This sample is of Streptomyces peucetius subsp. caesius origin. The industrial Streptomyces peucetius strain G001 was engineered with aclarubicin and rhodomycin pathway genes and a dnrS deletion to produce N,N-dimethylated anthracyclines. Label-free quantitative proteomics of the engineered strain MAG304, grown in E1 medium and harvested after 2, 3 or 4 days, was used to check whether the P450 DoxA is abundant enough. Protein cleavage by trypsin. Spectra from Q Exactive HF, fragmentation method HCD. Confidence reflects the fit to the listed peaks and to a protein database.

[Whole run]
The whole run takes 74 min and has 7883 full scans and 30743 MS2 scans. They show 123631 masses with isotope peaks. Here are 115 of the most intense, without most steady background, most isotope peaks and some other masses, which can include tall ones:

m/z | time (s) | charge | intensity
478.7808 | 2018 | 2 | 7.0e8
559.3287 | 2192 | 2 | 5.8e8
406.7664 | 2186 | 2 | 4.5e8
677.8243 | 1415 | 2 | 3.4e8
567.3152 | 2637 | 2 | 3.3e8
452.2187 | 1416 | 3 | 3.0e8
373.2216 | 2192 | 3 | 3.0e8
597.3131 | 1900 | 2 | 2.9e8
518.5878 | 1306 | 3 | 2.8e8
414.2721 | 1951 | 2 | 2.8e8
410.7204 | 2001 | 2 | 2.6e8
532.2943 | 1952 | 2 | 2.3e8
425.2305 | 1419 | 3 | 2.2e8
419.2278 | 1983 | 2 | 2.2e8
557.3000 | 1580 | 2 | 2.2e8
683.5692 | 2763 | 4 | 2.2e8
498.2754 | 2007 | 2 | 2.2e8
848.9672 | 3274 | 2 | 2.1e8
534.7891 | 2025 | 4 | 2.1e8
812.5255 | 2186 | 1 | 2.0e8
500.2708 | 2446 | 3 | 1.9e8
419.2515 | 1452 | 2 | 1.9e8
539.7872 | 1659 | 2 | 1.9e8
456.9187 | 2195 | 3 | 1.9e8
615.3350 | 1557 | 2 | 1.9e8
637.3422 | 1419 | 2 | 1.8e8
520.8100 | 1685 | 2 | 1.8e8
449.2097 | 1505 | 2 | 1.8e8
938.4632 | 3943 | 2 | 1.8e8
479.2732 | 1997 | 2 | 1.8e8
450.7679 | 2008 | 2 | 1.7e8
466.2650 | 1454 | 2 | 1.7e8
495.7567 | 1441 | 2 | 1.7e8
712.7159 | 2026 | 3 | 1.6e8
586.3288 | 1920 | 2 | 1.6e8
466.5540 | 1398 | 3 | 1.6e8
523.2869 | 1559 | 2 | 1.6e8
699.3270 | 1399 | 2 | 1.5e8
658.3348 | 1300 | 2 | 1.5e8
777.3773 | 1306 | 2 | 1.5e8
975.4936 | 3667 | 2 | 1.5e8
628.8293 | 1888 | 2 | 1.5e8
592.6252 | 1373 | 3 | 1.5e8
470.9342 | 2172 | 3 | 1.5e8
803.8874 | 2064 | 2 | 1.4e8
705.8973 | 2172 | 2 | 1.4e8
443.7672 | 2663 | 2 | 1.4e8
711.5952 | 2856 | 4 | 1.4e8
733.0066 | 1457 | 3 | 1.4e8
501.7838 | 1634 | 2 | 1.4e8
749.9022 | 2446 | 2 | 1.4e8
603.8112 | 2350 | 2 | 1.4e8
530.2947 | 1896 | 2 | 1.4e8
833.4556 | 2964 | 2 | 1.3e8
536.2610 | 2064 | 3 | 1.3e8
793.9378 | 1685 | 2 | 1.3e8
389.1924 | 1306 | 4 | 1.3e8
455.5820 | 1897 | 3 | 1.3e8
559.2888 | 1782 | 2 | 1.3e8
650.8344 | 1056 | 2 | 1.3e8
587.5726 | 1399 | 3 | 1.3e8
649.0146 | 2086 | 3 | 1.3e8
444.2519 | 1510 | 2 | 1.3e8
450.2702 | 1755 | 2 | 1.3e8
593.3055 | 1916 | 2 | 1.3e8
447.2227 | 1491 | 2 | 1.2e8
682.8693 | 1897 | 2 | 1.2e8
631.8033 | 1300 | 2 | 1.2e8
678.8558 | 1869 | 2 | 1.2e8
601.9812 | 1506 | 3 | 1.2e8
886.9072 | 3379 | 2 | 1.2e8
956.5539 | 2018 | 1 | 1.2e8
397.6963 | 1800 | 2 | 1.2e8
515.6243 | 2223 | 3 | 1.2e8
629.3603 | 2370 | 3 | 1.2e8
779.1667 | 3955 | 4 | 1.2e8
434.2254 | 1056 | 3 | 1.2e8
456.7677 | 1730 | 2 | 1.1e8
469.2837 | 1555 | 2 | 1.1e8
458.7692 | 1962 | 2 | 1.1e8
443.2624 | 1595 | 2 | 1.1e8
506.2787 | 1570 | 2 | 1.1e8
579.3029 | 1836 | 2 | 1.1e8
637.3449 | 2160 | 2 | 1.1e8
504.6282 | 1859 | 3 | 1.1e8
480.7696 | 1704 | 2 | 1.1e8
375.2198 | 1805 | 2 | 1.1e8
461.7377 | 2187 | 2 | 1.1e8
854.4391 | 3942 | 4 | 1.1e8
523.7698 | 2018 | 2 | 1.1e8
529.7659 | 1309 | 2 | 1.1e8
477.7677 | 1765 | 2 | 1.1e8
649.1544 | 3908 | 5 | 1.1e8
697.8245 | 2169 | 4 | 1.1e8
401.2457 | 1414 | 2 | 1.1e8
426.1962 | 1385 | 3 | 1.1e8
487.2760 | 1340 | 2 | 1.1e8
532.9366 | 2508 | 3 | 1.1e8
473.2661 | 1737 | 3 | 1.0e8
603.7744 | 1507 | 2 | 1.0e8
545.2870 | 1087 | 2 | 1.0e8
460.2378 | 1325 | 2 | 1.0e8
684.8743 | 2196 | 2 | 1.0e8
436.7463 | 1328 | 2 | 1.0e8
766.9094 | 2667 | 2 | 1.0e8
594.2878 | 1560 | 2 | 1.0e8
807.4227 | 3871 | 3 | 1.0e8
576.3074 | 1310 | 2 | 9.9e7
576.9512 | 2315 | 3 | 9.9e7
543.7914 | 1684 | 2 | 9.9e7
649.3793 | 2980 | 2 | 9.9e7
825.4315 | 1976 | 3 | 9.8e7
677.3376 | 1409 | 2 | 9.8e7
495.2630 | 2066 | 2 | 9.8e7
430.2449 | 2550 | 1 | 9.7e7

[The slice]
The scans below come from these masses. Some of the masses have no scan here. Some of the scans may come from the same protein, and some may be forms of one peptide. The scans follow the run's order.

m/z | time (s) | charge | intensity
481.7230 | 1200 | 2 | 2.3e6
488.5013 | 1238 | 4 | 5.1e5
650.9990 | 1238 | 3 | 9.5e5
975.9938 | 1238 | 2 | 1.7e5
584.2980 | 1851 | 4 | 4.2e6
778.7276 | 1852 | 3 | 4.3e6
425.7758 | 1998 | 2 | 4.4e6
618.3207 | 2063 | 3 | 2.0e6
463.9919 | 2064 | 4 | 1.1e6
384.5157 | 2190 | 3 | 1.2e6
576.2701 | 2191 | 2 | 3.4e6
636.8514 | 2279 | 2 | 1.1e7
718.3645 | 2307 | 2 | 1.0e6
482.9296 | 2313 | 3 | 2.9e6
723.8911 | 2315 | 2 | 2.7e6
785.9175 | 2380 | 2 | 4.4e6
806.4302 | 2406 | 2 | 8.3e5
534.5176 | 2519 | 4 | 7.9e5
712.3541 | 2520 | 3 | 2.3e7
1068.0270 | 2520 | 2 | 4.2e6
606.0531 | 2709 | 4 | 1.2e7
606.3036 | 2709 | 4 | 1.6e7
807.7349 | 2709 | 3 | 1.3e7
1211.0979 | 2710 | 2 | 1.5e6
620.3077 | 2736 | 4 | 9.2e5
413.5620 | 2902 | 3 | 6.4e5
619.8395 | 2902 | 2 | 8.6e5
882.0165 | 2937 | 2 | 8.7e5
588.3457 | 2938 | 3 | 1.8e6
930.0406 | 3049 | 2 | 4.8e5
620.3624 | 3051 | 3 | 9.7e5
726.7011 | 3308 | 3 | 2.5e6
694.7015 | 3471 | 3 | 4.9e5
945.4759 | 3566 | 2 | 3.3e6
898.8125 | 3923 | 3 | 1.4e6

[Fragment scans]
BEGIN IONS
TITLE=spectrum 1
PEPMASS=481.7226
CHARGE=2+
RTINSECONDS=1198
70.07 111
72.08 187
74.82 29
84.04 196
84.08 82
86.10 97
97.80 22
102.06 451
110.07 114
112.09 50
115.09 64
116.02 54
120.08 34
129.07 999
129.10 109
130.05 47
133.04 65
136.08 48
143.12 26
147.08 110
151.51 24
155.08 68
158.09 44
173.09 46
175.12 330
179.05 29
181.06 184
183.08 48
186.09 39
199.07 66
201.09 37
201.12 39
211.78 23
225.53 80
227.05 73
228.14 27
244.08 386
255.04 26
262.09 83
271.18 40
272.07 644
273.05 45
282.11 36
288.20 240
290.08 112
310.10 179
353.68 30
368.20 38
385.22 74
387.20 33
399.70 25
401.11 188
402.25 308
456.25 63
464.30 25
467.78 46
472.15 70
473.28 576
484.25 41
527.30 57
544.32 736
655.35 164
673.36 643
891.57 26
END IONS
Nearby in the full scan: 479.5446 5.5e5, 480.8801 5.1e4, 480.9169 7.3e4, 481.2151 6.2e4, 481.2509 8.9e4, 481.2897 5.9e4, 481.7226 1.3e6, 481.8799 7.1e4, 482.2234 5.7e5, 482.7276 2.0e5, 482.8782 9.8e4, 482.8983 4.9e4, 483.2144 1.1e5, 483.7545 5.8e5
Peaks accounted for:
175.12  y1 +R
288.20  y2 +L
402.25  y3 +N
473.28  y4 +A
544.32  y5 +A
673.36  y6 +E
290.08  b2 +EC[Carbamidomethyl]
158.09  y1-17
271.18  y2-17
385.22  y3-17
456.25  y4-17
527.30  y5-17
655.35  y6-18
272.07  b2-18
401.11  b3-18
472.15  b4-18
102.06  a1
262.09  a2
173.09  internal EA-28
183.08  internal EA-18
186.09  internal AN
201.09  internal EA
228.14  internal NL
84.04  E-18 immonium
86.10  L/I immonium
112.09  R-17 immonium
133.04  C(cam) immonium
Peptide: EC[Carbamidomethyl]EAANLR (prob. 99%)

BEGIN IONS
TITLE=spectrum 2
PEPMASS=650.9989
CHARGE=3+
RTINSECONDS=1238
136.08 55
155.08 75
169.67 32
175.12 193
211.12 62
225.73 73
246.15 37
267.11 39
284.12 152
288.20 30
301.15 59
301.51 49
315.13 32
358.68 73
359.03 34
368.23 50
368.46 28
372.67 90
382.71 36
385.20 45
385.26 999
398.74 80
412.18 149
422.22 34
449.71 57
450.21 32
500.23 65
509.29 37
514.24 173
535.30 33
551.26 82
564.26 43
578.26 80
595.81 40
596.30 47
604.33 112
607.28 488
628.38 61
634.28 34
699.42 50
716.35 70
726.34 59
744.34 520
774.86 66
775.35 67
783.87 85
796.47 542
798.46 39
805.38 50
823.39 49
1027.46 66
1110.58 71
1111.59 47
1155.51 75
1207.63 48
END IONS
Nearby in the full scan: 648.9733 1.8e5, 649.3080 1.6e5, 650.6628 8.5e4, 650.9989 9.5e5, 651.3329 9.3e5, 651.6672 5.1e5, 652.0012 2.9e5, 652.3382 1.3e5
Peaks accounted for:
175.12  y1 +R
288.20  y2 +I
385.26  y3 +P
628.38  y5 +KD
699.42  y6 +A
796.47  y7 +P
398.74  y7^2+
1110.58  y10 +GEQ
1207.63  y11 +P
604.33  y11^2+
607.28  b5
744.34  b6 +H
372.67  b6^2+
449.71  b8^2+ +PG
1027.46  b9 +E
514.24  b9^2+
1155.51  b10 +Q
578.26  b10^2+
783.87  b14^2+
368.23  y3-17
595.81  y11-17^2+
211.12  b2-17
726.34  b6-18
823.39  b7-18
774.86  b14-18^2+
775.35  b14-17^2+
716.35  a6
155.08  internal PG
284.12  internal PGE
315.13  internal GEQ
136.08  Y immonium
Peptide: ARTYDHPGEQPAKDPIR (prob. 99%)

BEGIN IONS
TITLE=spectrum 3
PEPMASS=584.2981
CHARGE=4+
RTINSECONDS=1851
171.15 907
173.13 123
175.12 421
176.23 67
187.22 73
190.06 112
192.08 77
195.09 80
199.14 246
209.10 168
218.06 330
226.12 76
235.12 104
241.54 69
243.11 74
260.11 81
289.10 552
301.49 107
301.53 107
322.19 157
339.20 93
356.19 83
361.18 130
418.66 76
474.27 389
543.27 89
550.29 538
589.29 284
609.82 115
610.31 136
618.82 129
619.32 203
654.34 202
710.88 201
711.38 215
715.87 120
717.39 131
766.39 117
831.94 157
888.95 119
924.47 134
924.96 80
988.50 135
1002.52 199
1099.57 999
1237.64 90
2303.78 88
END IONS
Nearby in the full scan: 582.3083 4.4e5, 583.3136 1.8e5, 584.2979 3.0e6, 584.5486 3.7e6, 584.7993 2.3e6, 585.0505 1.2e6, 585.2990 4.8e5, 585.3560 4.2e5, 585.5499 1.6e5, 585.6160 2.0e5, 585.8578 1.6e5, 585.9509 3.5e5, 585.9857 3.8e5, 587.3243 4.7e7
Peaks accounted for:
175.12  y1 +R
361.18  y3 +AD
474.27  y4 +L
589.29  y5 +D
717.39  y6 +K
1002.52  y9 +GVE
1099.57  y10 +P
550.29  y10^2+
618.82  y11^2+ +H
654.34  y12^2+ +A
710.88  y13^2+ +L
831.94  y15^2+ +NQ
888.95  y16^2+ +N
924.47  y17^2+ +A
988.50  y19^2+ +GA
199.14  b2 +VV
609.82  y11-18^2+
766.39  y14-17^2+
171.15  a2
190.06  internal C[Carbamidomethyl]G-28
209.10  internal AH
218.06  internal C[Carbamidomethyl]G
235.12  internal HP
243.11  internal NQ
260.11  internal VC[Carbamidomethyl]
289.10  internal C[Carbamidomethyl]GA
322.19  internal LAH
356.19  internal NQL
610.31  y11-18^2+ isotope
711.38  y13^2+ isotope
Peptide: VVC[Carbamidomethyl]GAANNQLAHPGVEKDLADR (prob. 99%)

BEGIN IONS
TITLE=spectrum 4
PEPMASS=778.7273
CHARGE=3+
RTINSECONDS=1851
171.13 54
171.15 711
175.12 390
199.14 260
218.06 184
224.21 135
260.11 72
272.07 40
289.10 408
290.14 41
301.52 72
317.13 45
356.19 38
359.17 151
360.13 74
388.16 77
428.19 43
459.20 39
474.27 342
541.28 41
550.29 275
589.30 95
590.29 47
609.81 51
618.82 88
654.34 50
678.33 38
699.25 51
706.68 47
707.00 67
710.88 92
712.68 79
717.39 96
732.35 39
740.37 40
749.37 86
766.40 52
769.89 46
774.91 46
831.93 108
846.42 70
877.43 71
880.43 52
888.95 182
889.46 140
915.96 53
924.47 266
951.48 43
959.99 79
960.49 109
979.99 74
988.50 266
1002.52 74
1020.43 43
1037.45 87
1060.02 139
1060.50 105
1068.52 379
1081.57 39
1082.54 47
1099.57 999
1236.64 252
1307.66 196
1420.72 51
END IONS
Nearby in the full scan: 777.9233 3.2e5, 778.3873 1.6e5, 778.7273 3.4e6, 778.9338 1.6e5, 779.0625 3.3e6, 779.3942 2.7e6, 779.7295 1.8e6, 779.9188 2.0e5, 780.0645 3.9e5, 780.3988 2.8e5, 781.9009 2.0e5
The same neutral mass as scan 3, at another charge and at about the same time. The peaks in common include scan 3's y10^2+, y11^2+, y12^2+, y13^2+, y15^2+, y16^2+, y17^2+ and y19^2+.
Peaks accounted for:
175.12  y1 +R
290.14  y2 +D
474.27  y4 +LA
589.30  y5 +D
717.39  y6 +K
846.42  y7 +E
1002.52  y9 +GV
1099.57  y10 +P
550.29  y10^2+
1236.64  y11 +H
618.82  y11^2+
1307.66  y12 +A
654.34  y12^2+
710.88  y13^2+ +L
774.91  y14^2+ +Q
831.93  y15^2+ +N
888.95  y16^2+ +N
924.47  y17^2+ +A
959.99  y18^2+ +A
988.50  y19^2+ +G
1068.52  y20^2+ +C[Carbamidomethyl]
712.68  y20^3+
199.14  b2 +VV
359.17  b3 +C[Carbamidomethyl]
1081.57  y10-18
1082.54  y10-17
541.28  y10-18^2+
609.81  y11-18^2+
766.40  y14-17^2+
880.43  y16-17^2+
915.96  y17-17^2+
951.48  y18-17^2+
979.99  y19-17^2+
171.15  a2
218.06  internal C[Carbamidomethyl]G
260.11  internal VC[Carbamidomethyl]
289.10  internal C[Carbamidomethyl]GA
317.13  internal VC[Carbamidomethyl]G
356.19  internal NQL
360.13  internal C[Carbamidomethyl]GAA
388.16  internal VC[Carbamidomethyl]GA
428.19  internal ANNQ
960.49  y18^2+ isotope
Peptide: VVC[Carbamidomethyl]GAANNQLAHPGVEKDLADR (prob. 99%)

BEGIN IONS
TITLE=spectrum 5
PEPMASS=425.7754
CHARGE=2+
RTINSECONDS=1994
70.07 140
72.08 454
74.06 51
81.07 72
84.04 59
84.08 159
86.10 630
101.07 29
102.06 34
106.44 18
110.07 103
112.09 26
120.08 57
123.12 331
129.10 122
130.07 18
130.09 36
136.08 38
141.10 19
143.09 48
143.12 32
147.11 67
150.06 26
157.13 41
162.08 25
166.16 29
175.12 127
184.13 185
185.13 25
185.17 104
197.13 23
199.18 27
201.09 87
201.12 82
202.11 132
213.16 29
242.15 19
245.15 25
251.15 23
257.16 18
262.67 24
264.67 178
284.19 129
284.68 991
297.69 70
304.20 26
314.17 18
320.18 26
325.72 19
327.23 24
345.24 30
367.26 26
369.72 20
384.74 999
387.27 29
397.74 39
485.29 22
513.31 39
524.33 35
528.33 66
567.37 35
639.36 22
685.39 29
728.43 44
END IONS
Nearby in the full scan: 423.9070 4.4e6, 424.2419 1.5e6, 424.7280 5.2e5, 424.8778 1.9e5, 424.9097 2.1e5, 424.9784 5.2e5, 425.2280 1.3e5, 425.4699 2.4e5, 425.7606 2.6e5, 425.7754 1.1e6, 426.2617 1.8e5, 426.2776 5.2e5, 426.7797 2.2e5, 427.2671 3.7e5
Peaks accounted for: nothing assigned
Peptide: none found

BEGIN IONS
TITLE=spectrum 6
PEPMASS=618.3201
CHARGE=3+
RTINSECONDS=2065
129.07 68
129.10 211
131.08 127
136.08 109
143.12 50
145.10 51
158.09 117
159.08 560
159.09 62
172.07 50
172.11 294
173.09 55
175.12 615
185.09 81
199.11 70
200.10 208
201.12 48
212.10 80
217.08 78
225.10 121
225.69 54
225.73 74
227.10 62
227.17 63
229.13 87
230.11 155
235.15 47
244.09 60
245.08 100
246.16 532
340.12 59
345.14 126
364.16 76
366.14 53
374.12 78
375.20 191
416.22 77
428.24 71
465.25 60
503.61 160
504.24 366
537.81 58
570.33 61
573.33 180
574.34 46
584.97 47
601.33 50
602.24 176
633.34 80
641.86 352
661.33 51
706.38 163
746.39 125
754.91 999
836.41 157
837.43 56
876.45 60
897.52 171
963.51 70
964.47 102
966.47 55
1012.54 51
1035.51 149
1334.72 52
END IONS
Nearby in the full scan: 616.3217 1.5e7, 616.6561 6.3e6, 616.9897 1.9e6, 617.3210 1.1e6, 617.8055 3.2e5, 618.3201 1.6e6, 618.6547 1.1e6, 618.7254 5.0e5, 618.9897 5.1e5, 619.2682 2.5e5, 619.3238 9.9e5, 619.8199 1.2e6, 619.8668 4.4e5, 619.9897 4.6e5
Peaks accounted for:
175.12  y1 +R
537.81  y8^2+
573.33  y9^2+ +A
641.86  y10^2+ +H
706.38  y11^2+ +E
754.91  y12^2+ +P
876.45  y15^2+ +GAD
159.08  b2 +TG
230.11  b3 +A
345.14  b4 +D
158.09  y1-17
633.34  y10-17^2+
746.39  y12-17^2+
212.10  b3-18
131.08  a2
129.07  internal GA
172.11  internal AQ-28
199.11  internal PE-28
200.10  internal AQ
227.10  internal PE
244.09  internal GAD
364.16  internal PEH
Peptide: TGADPEHAQVQQFLRR (prob. 99%)

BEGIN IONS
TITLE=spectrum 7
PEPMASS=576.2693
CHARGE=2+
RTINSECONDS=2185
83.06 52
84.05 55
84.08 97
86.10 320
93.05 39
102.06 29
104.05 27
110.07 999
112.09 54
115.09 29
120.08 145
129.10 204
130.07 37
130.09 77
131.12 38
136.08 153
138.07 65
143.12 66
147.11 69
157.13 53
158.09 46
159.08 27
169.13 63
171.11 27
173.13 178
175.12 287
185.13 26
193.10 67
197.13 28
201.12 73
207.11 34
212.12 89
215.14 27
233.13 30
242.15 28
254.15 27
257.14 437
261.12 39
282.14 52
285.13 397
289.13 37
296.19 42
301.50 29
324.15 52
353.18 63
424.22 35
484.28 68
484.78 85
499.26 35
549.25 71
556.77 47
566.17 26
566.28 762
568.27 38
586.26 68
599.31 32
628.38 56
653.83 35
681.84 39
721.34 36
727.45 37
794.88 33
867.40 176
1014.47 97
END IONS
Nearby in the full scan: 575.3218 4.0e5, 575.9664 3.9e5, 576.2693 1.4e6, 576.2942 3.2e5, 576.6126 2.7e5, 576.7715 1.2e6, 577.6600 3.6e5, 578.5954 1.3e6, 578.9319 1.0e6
Peaks accounted for:
175.12  y1 +R
566.28  y4 +PYM
867.40  y7 +SVD
1014.47  y8 +F
285.13  b2 +HF
586.26  b5 +SVD
158.09  y1-17
289.13  y2-17
549.25  y4-17
257.14  a2
233.13  internal PY-28
261.12  internal PY
104.05  M immonium
110.07  H immonium
112.09  R-17 immonium
120.08  F immonium
136.08  Y immonium
Peptide: HFSVDPYMR (prob. 95%)

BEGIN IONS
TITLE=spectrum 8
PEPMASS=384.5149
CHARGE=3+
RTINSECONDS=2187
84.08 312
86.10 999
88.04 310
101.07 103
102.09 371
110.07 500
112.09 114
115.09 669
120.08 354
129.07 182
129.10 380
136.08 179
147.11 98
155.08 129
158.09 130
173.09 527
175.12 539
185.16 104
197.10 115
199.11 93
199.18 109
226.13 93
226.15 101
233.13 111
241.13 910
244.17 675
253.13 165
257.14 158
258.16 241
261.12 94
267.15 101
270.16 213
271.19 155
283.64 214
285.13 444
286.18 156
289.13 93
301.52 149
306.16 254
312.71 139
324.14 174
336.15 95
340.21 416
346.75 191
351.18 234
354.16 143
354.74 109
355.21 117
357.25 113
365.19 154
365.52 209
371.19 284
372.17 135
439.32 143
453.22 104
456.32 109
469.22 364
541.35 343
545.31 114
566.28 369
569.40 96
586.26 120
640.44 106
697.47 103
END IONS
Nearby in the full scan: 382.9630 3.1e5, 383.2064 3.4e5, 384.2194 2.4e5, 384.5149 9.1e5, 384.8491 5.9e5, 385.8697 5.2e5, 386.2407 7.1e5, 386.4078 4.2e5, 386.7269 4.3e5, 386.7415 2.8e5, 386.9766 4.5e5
Same neutral mass as scan 7, at another charge and at about the same time. The peaks in common include that scan's b2, b5, y1 and y4.
Peaks accounted for:
175.12  y1 +R
306.16  y2 +M
469.22  y3 +Y
566.28  y4 +P
283.64  y4^2+
285.13  b2 +HF
372.17  b3 +S
586.26  b5 +VD
158.09  y1-17
289.13  y2-17
354.16  b3-18
453.22  b4-18
257.14  a2
88.04  D immonium
110.07  H immonium
112.09  R-17 immonium
120.08  F immonium
136.08  Y immonium
Peptide: HFSVDPYMR (prob. 99%)

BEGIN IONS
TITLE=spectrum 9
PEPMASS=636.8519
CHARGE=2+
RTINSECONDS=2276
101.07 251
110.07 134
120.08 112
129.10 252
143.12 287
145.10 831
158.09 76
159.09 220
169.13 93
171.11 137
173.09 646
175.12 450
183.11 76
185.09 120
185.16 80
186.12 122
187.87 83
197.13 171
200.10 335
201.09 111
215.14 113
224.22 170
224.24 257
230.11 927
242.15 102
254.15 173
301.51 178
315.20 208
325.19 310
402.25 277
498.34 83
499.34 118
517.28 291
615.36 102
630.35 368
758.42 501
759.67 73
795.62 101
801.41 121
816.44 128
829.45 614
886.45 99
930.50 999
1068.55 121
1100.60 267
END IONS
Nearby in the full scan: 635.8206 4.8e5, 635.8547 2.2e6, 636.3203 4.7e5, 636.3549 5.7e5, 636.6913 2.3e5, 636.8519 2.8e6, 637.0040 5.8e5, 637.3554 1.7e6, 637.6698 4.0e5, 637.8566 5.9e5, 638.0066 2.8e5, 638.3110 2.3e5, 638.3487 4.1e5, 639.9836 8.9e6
Peaks accounted for:
175.12  y1 +R
402.25  y3 +QV
517.28  y4 +D
630.35  y5 +L
758.42  y6 +Q
829.45  y7 +A
930.50  y8 +T
1100.60  y10 +GL
173.09  b2 +TA
230.11  b3 +G
158.09  y1-17
325.19  b4-18
145.10  a2
143.12  internal GL-28
171.11  internal GL
197.13  internal LT-18
200.10  internal AQ
215.14  internal LT
242.15  internal QL
101.07  Q immonium
Peptide: TAGLTAQLDQVR (prob. 99%)

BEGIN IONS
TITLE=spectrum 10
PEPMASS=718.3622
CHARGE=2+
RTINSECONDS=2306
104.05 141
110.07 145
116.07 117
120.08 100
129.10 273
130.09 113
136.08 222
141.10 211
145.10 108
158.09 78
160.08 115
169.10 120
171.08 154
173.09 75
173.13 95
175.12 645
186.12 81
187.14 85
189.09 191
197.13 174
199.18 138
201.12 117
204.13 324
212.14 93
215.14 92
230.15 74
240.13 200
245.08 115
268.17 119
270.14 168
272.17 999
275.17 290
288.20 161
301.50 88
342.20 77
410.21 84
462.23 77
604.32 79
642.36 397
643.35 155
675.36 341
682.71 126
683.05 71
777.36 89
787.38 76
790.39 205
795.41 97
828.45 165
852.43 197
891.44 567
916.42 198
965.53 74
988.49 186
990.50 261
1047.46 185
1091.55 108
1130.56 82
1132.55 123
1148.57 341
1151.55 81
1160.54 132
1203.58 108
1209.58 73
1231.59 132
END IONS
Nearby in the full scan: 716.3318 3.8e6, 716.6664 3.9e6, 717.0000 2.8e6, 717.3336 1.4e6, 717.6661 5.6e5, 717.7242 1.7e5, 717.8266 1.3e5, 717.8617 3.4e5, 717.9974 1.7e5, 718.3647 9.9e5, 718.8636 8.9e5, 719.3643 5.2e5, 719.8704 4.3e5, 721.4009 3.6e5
Peaks accounted for:
175.12  y1 +R
288.20  y2 +L
604.32  y5 +NAM
675.36  y6 +A
790.39  y7 +D
891.44  y8 +T
990.50  y9 +V
1091.55  y10 +T
1148.57  y11 +G
189.09  b2 +ST
158.09  y1-17
1130.56  y11-18
171.08  b2-18
270.14  b3-18
104.05  M immonium
Peptide: STVGTVTDANAMLR (prob. 90%)

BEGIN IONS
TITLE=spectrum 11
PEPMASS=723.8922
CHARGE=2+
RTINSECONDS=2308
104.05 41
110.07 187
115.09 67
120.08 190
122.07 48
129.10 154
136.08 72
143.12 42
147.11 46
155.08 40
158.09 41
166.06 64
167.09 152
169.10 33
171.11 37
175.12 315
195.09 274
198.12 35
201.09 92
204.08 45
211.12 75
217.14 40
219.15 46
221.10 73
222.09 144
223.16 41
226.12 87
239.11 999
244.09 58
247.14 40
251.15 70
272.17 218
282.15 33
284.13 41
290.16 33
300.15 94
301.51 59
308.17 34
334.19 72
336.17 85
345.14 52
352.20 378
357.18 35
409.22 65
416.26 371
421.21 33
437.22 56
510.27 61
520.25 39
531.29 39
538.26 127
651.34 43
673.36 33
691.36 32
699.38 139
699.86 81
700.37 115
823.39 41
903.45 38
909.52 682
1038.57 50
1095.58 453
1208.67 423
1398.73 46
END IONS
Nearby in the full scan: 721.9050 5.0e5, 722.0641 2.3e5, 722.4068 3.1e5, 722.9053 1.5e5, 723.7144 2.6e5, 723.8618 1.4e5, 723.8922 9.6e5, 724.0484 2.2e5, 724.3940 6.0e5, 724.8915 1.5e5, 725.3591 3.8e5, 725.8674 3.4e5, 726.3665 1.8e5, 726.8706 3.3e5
Peaks accounted for:
175.12  y1 +R
416.26  y4 +LGA
531.29  y5 +D
699.38  y7 +PA
909.52  y9 +PL
1095.58  y11 +GE
1208.67  y12 +L
673.36  y13^2+ +H
239.11  b2 +TH
352.20  b3 +L
409.22  b4 +G
538.26  b5 +E
158.09  y1-17
221.10  b2-18
334.19  b3-18
520.25  b5-18
211.12  a2
510.27  a5
143.12  internal LG-28
169.10  internal PA
171.11  internal LG
223.16  internal HL-28
251.15  internal HL
282.15  internal LGE-18
284.13  internal GEP
300.15  internal LGE
308.17  internal HLG
357.18  internal ADLG
437.22  internal HLGE
110.07  H immonium
Peptide: THLGEPLPADLGAR (prob. 99%)

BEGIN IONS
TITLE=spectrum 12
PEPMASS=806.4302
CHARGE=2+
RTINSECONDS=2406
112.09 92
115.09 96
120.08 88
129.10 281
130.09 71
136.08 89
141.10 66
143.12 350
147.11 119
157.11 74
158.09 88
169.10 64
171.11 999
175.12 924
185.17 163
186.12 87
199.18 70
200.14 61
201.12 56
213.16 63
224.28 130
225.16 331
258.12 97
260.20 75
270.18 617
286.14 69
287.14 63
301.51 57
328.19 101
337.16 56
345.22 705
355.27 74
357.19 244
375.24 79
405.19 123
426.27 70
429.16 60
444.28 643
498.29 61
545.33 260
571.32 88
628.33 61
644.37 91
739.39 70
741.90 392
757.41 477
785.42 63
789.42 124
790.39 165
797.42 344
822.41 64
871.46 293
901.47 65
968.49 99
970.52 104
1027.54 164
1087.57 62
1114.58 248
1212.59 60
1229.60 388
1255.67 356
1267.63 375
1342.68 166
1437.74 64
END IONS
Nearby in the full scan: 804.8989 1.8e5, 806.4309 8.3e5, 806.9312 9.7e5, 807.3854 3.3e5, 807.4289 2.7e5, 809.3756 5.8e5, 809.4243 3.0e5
Peaks accounted for:
175.12  y1 +R
345.22  y3 +AV
644.37  y6 +LAD
901.47  y8 +QE
1087.57  y10 +SV
1255.67  y12 +PA
628.33  y12^2+
741.90  y14^2+ +AR
357.19  b3 +EAR
968.49  b9
1267.63  b12 +LAD
1437.74  b14 +AV
157.11  y1-18
158.09  y1-17
822.41  b8-17
797.42  parent-18^2+
286.14  internal DAV
112.09  R-17 immonium
Peptide: EARPASVQELADAVR (prob. 99%)

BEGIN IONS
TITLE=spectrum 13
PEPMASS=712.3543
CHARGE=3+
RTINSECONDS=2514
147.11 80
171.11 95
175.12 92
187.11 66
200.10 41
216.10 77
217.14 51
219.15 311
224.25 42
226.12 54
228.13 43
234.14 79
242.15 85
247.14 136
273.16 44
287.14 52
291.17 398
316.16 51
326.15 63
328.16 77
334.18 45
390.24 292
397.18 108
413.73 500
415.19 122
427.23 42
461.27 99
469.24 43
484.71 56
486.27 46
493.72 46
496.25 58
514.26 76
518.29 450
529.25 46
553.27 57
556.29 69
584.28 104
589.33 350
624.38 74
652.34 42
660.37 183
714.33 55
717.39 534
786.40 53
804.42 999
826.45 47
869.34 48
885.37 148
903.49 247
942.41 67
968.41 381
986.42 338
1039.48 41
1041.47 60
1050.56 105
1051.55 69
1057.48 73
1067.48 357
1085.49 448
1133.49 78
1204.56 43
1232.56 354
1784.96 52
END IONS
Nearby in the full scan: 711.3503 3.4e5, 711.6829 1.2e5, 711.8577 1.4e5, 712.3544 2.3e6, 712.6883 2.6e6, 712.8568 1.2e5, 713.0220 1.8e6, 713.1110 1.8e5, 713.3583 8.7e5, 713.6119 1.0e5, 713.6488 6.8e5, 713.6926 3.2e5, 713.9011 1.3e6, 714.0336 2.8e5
Peaks accounted for:
147.11  y1 +K
234.14  y2 +S
291.17  y3 +G
390.24  y4 +V
461.27  y5 +A
518.29  y6 +G
589.33  y7 +A
660.37  y8 +A
717.39  y9 +G
804.42  y10 +S
903.49  y11 +V
1050.56  y12 +F
171.11  b2 +VA
584.28  b5 +EFH
885.37  b8 +EGD
986.42  b9 +T
493.72  b9^2+
1085.49  b10 +V
1232.56  b11 +F
273.16  y3-18
187.11  y4-17^2+
786.40  y10-18
968.41  b9-18
484.71  b9-18^2+
1067.48  b10-18
556.29  a5
1204.56  a11
200.10  internal GAA
216.10  internal SGA
219.15  internal VF-28
228.13  internal GAV
247.14  internal VF
287.14  internal SGAA
316.16  internal FVS-18
334.18  internal FVS
Peptide: VAEFHEGDTVFVSGAAGAVGSK (prob. 99%)

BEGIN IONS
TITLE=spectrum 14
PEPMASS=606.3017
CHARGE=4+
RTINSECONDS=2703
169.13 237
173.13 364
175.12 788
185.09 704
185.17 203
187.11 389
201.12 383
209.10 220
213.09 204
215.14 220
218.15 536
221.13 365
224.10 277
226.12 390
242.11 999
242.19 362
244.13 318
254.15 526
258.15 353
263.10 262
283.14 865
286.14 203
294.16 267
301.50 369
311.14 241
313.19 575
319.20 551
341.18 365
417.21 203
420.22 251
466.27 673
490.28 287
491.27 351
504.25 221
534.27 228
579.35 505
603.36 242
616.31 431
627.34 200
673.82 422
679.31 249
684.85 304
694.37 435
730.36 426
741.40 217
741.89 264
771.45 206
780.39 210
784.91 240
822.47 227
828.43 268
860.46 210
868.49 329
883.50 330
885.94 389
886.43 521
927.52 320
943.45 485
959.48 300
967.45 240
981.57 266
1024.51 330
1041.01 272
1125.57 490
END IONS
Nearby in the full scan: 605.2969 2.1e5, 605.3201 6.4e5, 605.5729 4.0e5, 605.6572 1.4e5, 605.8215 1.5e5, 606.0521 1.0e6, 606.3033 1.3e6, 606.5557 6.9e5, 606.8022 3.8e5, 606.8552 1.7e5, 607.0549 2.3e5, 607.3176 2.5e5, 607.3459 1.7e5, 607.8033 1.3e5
Peaks accounted for:
218.15  y2 +AK
319.20  y3 +T
466.27  y4 +F
579.35  y5 +I
694.37  y6 +D
822.47  y7 +K
1024.51  y9 +SD
1125.57  y10 +T
627.34  y11^2+ +K
684.85  y12^2+ +D
741.40  y13^2+ +I
784.91  y14^2+ +S
828.43  y15^2+ +S
885.94  y16^2+ +D
959.48  y17^2+ +F
1041.01  y18^2+ +Y
185.09  b2 +SP
242.11  b3 +G
341.18  b4 +V
504.25  b5 +Y
201.12  y2-17
224.10  b3-18
313.19  a4
254.15  internal PGV
417.21  internal PGVY
679.31  internal PGVYFD
886.43  y16^2+ isotope
Peptide: SPGVYFDSSIDKTSDKDIFTAK selected as M+1 (prob. 99%)

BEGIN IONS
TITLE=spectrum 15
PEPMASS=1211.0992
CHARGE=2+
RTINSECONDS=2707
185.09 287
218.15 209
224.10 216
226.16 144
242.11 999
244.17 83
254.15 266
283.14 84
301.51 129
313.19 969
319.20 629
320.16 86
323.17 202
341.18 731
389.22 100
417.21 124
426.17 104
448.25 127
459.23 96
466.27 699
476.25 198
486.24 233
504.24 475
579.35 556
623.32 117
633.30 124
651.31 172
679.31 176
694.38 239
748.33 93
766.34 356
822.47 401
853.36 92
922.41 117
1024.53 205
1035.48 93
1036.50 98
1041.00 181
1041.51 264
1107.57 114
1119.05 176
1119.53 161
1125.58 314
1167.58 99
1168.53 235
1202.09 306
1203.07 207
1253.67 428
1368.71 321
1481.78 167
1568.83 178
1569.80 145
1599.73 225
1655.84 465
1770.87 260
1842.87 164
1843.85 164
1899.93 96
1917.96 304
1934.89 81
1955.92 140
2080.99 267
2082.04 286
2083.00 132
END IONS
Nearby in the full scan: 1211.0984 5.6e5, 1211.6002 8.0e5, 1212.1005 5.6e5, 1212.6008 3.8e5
Peaks accounted for:
218.15  y2 +AK
319.20  y3 +T
466.27  y4 +F
579.35  y5 +I
694.38  y6 +D
822.47  y7 +K
1024.53  y9 +SD
1125.58  y10 +T
1253.67  y11 +K
1368.71  y12 +D
1481.78  y13 +I
1568.83  y14 +S
1655.84  y15 +S
1770.87  y16 +D
1917.96  y17 +F
2080.99  y18 +Y
1041.00  y18^2+
1119.05  y20^2+ +GV
1167.58  y21^2+ +P
185.09  b2 +SP
242.11  b3 +G
341.18  b4 +V
504.24  b5 +Y
651.31  b6 +F
766.34  b7 +D
853.36  b8 +S
1168.53  b11 +SID
1599.73  b15
1842.87  b17 +KD
1955.92  b18 +I
448.25  y4-18
1107.57  y10-18
1899.93  y17-18
224.10  b3-18
323.17  b4-18
486.24  b5-18
633.30  b6-18
748.33  b7-18
1035.48  b10-18
313.19  a4
476.25  a5
623.32  a6
1202.09  parent-18^2+
254.15  internal PGV
320.16  internal GVY
417.21  internal PGVY
426.17  internal YFD
679.31  internal PGVYFD
1041.51  y18^2+ isotope
Peptide: SPGVYFDSSIDKTSDKDIFTAK (prob. 99%)

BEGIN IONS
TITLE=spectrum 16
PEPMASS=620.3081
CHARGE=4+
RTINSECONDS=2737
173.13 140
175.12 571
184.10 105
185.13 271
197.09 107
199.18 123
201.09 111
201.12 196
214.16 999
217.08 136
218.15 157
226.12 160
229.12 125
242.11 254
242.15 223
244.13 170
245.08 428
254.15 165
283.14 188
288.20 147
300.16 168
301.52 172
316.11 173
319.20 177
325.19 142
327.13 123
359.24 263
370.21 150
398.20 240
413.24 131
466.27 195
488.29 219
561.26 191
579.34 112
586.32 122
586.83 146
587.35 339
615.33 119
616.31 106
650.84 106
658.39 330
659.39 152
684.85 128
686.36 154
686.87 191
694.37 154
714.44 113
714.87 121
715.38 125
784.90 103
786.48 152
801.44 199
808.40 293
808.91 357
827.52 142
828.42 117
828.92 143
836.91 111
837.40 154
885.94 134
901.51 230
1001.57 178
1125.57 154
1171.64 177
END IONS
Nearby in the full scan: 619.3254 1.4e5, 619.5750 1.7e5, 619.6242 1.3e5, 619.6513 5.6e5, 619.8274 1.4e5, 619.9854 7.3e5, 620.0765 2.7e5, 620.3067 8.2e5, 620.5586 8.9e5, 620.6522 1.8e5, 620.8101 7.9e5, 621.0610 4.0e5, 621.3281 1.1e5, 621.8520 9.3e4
Relative to scan 15, the neutral mass is about 57.02 Da heavier. The peaks in common include scan 15's y2, y3, y4, y5, y6 and y10. Moved by the same mass: scan 15's b2 to 242.11, b4 to 398.20, b5 to 561.26.
Peaks accounted for:
218.15  y2 +AK
319.20  y3 +T
466.27  y4 +F
579.34  y5 +I
694.37  y6 +D
1125.57  y10
684.85  y12^2+ +DK
784.90  y14^2+ +SI
828.42  y15^2+ +S
885.94  y16^2+ +D
242.11  b2 +[Carbamidomethyl]-SP
398.20  b4 +GV
561.26  b5 +Y
201.12  y2-17
370.21  a4
828.92  y15^2+ isotope
Peptide: [Carbamidomethyl]-SPGVYFDSSIDKTSDKDIFTAK (prob. 70%)

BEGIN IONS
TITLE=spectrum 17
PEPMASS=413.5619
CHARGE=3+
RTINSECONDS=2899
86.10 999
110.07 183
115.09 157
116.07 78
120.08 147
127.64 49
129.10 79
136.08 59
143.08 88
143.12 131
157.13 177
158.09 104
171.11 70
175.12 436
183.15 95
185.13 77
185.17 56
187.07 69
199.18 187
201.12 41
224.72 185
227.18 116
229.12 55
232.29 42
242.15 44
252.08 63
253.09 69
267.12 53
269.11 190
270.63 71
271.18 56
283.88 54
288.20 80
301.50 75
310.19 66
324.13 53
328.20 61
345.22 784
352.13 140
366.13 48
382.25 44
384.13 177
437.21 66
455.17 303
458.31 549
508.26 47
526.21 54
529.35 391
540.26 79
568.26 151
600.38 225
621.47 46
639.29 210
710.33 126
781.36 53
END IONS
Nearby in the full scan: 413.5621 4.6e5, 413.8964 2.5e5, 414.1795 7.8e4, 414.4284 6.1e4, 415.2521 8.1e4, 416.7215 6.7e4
Peaks accounted for:
175.12  y1 +R
288.20  y2 +L
345.22  y3 +G
458.31  y4 +L
529.35  y5 +A
600.38  y6 +A
269.11  b2 +MH
384.13  b3 +D
455.17  b4 +A
568.26  b5 +I
639.29  b6 +A
710.33  b7 +A
781.36  b8 +A
158.09  y1-17
271.18  y2-17
328.20  y3-17
366.13  b3-18
540.26  a5
115.09  internal AA-28
143.08  internal AA
143.12  internal LG-28
157.13  internal AI-28
171.11  internal LG
185.13  internal AI
187.07  internal DA
242.15  internal ALG
253.09  internal HD
437.21  internal HDAI
86.10  L/I immonium
110.07  H immonium
Peptide: MHDAIAAALGLR (prob. 99%)

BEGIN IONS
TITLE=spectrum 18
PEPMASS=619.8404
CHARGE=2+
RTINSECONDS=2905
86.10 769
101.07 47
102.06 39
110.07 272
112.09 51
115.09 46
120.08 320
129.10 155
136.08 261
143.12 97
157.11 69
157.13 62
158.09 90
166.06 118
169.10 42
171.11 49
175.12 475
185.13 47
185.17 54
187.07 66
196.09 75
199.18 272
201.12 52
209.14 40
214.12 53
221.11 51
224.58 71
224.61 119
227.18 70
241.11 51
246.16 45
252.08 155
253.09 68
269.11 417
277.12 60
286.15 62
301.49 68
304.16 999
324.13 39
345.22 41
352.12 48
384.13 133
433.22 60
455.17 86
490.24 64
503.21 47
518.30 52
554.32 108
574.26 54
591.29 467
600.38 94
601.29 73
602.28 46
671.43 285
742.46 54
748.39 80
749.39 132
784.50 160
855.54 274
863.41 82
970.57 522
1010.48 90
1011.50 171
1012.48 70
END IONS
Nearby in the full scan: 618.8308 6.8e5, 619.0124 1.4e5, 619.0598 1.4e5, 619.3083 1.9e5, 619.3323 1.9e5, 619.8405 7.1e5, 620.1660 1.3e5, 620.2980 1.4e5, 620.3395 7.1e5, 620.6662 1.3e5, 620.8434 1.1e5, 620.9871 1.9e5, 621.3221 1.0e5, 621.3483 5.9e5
The same neutral mass as scan 17, at another charge and at about the same time. Shared peaks include scan 17's b2, b3, b4, y1, y3 and y6.
Peaks accounted for:
175.12  y1 +R
345.22  y3 +GL
600.38  y6 +AAL
671.43  y7 +A
784.50  y8 +I
855.54  y9 +A
970.57  y10 +D
554.32  y11^2+ +H
269.11  b2 +MH
384.13  b3 +D
455.17  b4 +A
157.11  y1-18
158.09  y1-17
241.11  a2
143.12  internal LG-28
157.13  internal AI-28
171.11  internal LG
185.13  internal AI
187.07  internal DA
214.12  internal AAA
253.09  internal HD
324.13  internal HDA
86.10  L/I immonium
110.07  H immonium
112.09  R-17 immonium
Peptide: MHDAIAAALGLR (prob. 99%)

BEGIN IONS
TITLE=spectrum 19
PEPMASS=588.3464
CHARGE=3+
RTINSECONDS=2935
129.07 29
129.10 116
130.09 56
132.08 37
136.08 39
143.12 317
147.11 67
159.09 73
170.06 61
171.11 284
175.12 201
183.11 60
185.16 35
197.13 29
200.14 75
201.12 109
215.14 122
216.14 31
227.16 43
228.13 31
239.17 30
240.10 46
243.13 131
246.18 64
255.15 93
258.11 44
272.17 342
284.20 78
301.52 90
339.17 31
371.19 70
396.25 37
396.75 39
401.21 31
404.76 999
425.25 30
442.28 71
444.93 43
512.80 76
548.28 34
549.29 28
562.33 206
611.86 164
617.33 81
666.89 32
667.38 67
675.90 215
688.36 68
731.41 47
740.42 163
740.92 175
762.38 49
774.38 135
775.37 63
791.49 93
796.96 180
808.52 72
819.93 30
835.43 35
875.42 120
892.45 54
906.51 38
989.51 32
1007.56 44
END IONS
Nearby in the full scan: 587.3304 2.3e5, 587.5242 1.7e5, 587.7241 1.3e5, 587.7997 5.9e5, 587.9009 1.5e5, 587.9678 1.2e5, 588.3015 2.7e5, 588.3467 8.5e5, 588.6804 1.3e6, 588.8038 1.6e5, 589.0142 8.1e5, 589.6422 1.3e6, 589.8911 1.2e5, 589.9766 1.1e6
Peaks accounted for:
175.12  y1 +R
442.28  y4 +PVA
808.52  y7 +PLR
404.76  y7^2+
512.80  y9^2+ +TD
562.33  y10^2+ +V
611.86  y11^2+ +V
675.90  y12^2+ +Q
740.42  y13^2+ +E
796.96  y14^2+ +L
171.11  b2 +AV
284.20  b3 +L
425.25  y4-17
791.49  y7-17
396.25  y7-17^2+
906.51  y8-17
1007.56  y9-17
666.89  y12-18^2+
667.38  y12-17^2+
731.41  y13-18^2+
143.12  a2
183.11  internal VT-18
197.13  internal PV
200.14  internal QV-28
201.12  internal VT
215.14  internal LE-28
228.13  internal QV
240.10  internal EQ-18
243.13  internal LE
258.11  internal EQ
371.19  internal LEQ
740.92  y13^2+ isotope
Peptide: AVLEQVVTDPLRPVAR (prob. 99%)

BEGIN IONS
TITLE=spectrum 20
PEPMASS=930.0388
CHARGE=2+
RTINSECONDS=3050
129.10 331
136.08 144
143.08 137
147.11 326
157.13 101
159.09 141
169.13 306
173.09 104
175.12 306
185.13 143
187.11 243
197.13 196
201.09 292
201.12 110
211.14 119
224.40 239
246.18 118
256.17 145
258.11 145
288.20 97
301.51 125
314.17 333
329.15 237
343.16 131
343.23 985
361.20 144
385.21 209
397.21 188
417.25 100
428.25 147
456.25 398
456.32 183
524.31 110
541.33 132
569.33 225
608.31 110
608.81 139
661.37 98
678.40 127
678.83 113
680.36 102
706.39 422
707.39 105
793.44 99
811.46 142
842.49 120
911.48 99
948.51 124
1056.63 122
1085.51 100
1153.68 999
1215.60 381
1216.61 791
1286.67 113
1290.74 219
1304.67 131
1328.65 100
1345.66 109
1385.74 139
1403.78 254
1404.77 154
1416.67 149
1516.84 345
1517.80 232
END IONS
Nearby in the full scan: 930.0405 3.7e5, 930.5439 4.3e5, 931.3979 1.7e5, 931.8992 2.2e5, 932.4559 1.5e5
Peaks accounted for:
147.11  y1 +K
246.18  y2 +V
343.23  y3 +P
456.32  y4 +L
1056.63  y10
1153.68  y11 +P
1290.74  y12 +H
201.09  b2 +AE
314.17  b3 +L
385.21  b4 +A
456.25  b5 +A
569.33  b6 +L
706.39  b7 +H
1304.67  b13
1516.84  b15 +VL
129.10  y1-18
1286.67  b13-18
1385.74  b14-18
173.09  a2
428.25  a5
541.33  a6
678.40  a7
143.08  internal AA
157.13  internal LA-28
169.13  internal PV-28
185.13  internal LA
197.13  internal PV
201.12  internal TV
211.14  internal LP
256.17  internal LAA
397.21  internal PGIE
Peptide: AELAALHPGIETTVLPVK (prob. 99%)

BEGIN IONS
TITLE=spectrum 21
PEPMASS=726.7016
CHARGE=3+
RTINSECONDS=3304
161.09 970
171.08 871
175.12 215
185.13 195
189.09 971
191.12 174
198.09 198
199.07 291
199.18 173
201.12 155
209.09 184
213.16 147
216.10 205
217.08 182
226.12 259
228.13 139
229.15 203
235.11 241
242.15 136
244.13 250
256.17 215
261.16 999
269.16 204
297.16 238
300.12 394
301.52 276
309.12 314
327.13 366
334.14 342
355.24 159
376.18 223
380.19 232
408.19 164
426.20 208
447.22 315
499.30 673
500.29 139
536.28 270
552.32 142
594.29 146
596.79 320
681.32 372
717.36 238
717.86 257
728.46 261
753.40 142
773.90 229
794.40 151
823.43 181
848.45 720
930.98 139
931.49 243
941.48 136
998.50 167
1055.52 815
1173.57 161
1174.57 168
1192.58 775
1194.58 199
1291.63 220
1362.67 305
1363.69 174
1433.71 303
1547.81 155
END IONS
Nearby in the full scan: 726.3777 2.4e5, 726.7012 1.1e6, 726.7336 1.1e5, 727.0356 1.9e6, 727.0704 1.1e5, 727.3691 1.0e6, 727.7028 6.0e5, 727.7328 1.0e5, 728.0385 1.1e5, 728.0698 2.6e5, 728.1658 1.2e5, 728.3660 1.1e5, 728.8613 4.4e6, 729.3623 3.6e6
Peaks accounted for:
261.16  y2 +NK
376.18  y3 +D
447.22  y4 +A
594.29  y5 +F
681.32  y6 +S
794.40  y7 +I
941.48  y8 +F
998.50  y9 +G
1055.52  y10 +G
1192.58  y11 +H
596.79  y11^2+
1291.63  y12 +V
1362.67  y13 +A
1433.71  y14 +A
717.36  y14^2+
773.90  y15^2+ +I
823.43  y16^2+ +V
930.98  y19^2+ +GGT
189.09  b2 +TS
244.13  y2-17
1174.57  y11-18
171.08  b2-18
300.12  b3-18
161.09  a2
185.13  internal IA
198.09  internal GGT-18
199.07  internal SE-18
201.12  internal TV
213.16  internal VI
216.10  internal GGT
217.08  internal SE
235.11  internal SF
242.15  internal AAV
256.17  internal IAA
334.14  internal FAD
355.24  internal VIAA
717.86  y14^2+ isotope
931.49  y19^2+ isotope
Peptide: TSEGGTVIAAVHGGFISFADNK (prob. 99%)

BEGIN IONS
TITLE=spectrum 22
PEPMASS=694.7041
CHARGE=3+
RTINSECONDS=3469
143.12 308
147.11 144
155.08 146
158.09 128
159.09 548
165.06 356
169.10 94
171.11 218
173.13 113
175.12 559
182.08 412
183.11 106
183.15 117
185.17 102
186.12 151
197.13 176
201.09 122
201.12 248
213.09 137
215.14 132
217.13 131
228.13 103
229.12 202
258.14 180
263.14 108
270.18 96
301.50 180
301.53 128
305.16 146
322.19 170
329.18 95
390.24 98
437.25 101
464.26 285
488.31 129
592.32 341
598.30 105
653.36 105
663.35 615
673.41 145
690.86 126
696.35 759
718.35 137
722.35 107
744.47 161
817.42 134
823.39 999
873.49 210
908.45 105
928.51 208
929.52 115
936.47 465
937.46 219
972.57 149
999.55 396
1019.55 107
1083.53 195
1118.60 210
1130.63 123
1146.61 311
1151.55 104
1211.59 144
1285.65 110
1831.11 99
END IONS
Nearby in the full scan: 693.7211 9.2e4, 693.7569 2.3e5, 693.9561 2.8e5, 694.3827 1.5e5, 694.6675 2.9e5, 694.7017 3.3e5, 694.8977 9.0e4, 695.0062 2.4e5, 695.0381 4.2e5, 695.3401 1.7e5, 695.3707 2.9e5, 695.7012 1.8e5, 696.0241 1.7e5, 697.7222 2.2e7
Peaks accounted for:
175.12  y1 +R
322.19  y2 +F
464.26  y4 +AA
592.32  y5 +Q
663.35  y6 +A
823.39  y7 +C[Carbamidomethyl]
936.47  y8 +L
1083.53  y9 +F
1211.59  y11 +GA
329.18  b6^2+
928.51  b9 +LTG
999.55  b10 +A
1146.61  b11 +F
158.09  y1-17
305.16  y2-17
Peptide: KVVDTNLTGAFLC[Carbamidomethyl]AQAAFR (prob. 90%)

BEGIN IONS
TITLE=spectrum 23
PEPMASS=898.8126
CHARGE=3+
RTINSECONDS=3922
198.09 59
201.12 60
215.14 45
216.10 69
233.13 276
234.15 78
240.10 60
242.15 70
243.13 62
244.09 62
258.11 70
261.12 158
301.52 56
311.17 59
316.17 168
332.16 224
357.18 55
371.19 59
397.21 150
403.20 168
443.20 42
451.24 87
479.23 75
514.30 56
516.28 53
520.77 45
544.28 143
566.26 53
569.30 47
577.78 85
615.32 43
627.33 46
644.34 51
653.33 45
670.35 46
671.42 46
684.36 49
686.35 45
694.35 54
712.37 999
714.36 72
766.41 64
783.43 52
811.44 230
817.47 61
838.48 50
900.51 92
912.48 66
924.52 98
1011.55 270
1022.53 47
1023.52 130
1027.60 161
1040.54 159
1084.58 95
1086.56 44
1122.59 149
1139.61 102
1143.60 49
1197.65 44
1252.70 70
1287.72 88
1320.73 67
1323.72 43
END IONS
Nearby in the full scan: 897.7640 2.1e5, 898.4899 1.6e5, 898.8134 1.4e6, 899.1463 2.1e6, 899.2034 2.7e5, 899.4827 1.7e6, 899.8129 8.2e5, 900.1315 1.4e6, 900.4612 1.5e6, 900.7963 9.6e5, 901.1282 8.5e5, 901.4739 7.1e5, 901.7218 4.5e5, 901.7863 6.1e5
Peaks accounted for:
234.15  y2 +SK
397.21  y3 +Y
544.28  y4 +F
712.37  y6 +PA
811.44  y7 +V
924.52  y8 +L
1011.55  y9 +S
1139.61  y10 +Q
1252.70  y11 +I
1323.72  y12 +A
244.09  b2 +QD
357.18  b3 +L
670.35  b7
783.43  b8 +I
912.48  b9 +E
1040.54  b10 +Q
520.77  b10^2+
569.30  b11^2+ +P
686.35  b13^2+ +YA
694.35  y6-18
1122.59  y10-17
653.33  b7-17
766.41  b8-17
1022.53  b10-18
1023.52  b10-17
216.10  a2
201.12  internal SL
215.14  internal IE-28
233.13  internal PY-28
240.10  internal EQ-18
242.15  internal IQ
243.13  internal IE
258.11  internal EQ
261.12  internal PY
316.17  internal PAF
332.16  internal PYA
371.19  internal IEQ
403.20  internal PYAA
479.23  internal PAFY
516.28  internal PYAAI
566.26  internal PAFYS
644.34  internal PYAAIQ
Peptide: QDLGKGAIEQPYAAIQSLVPAFYSK (prob. 99%)

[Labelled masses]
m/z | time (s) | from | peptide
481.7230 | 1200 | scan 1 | EC[Carbamidomethyl]EAANLR
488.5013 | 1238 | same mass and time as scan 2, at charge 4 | ARTYDHPGEQPAKDPIR
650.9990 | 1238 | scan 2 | ARTYDHPGEQPAKDPIR
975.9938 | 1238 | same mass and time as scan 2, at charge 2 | ARTYDHPGEQPAKDPIR
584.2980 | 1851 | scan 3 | VVC[Carbamidomethyl]GAANNQLAHPGVEKDLADR
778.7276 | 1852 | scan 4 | VVC[Carbamidomethyl]GAANNQLAHPGVEKDLADR
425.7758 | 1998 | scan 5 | unknown
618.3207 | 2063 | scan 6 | TGADPEHAQVQQFLRR
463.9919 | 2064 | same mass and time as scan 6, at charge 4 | TGADPEHAQVQQFLRR
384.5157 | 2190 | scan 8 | HFSVDPYMR
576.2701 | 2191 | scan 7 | HFSVDPYMR
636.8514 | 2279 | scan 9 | TAGLTAQLDQVR
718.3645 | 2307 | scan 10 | STVGTVTDANAMLR
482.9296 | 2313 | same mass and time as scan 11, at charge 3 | THLGEPLPADLGAR
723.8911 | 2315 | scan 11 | THLGEPLPADLGAR
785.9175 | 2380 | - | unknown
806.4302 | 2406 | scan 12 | EARPASVQELADAVR
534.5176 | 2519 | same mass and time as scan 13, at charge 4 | VAEFHEGDTVFVSGAAGAVGSK
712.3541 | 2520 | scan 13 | VAEFHEGDTVFVSGAAGAVGSK
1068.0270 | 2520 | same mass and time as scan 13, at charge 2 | VAEFHEGDTVFVSGAAGAVGSK
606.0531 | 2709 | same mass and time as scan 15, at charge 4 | SPGVYFDSSIDKTSDKDIFTAK
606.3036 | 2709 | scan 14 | SPGVYFDSSIDKTSDKDIFTAK selected as M+1
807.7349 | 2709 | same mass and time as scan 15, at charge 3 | SPGVYFDSSIDKTSDKDIFTAK
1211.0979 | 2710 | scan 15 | SPGVYFDSSIDKTSDKDIFTAK
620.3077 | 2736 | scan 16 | [Carbamidomethyl]-SPGVYFDSSIDKTSDKDIFTAK (uncertain)
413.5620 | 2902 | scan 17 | MHDAIAAALGLR
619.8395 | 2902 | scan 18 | MHDAIAAALGLR
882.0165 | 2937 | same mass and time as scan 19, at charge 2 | AVLEQVVTDPLRPVAR
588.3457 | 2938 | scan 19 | AVLEQVVTDPLRPVAR
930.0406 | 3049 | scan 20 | AELAALHPGIETTVLPVK
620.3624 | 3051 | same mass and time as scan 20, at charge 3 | AELAALHPGIETTVLPVK
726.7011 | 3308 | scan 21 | TSEGGTVIAAVHGGFISFADNK
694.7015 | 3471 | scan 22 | KVVDTNLTGAFLC[Carbamidomethyl]AQAAFR
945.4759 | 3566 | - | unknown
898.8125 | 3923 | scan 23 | QDLGKGAIEQPYAAIQSLVPAFYSK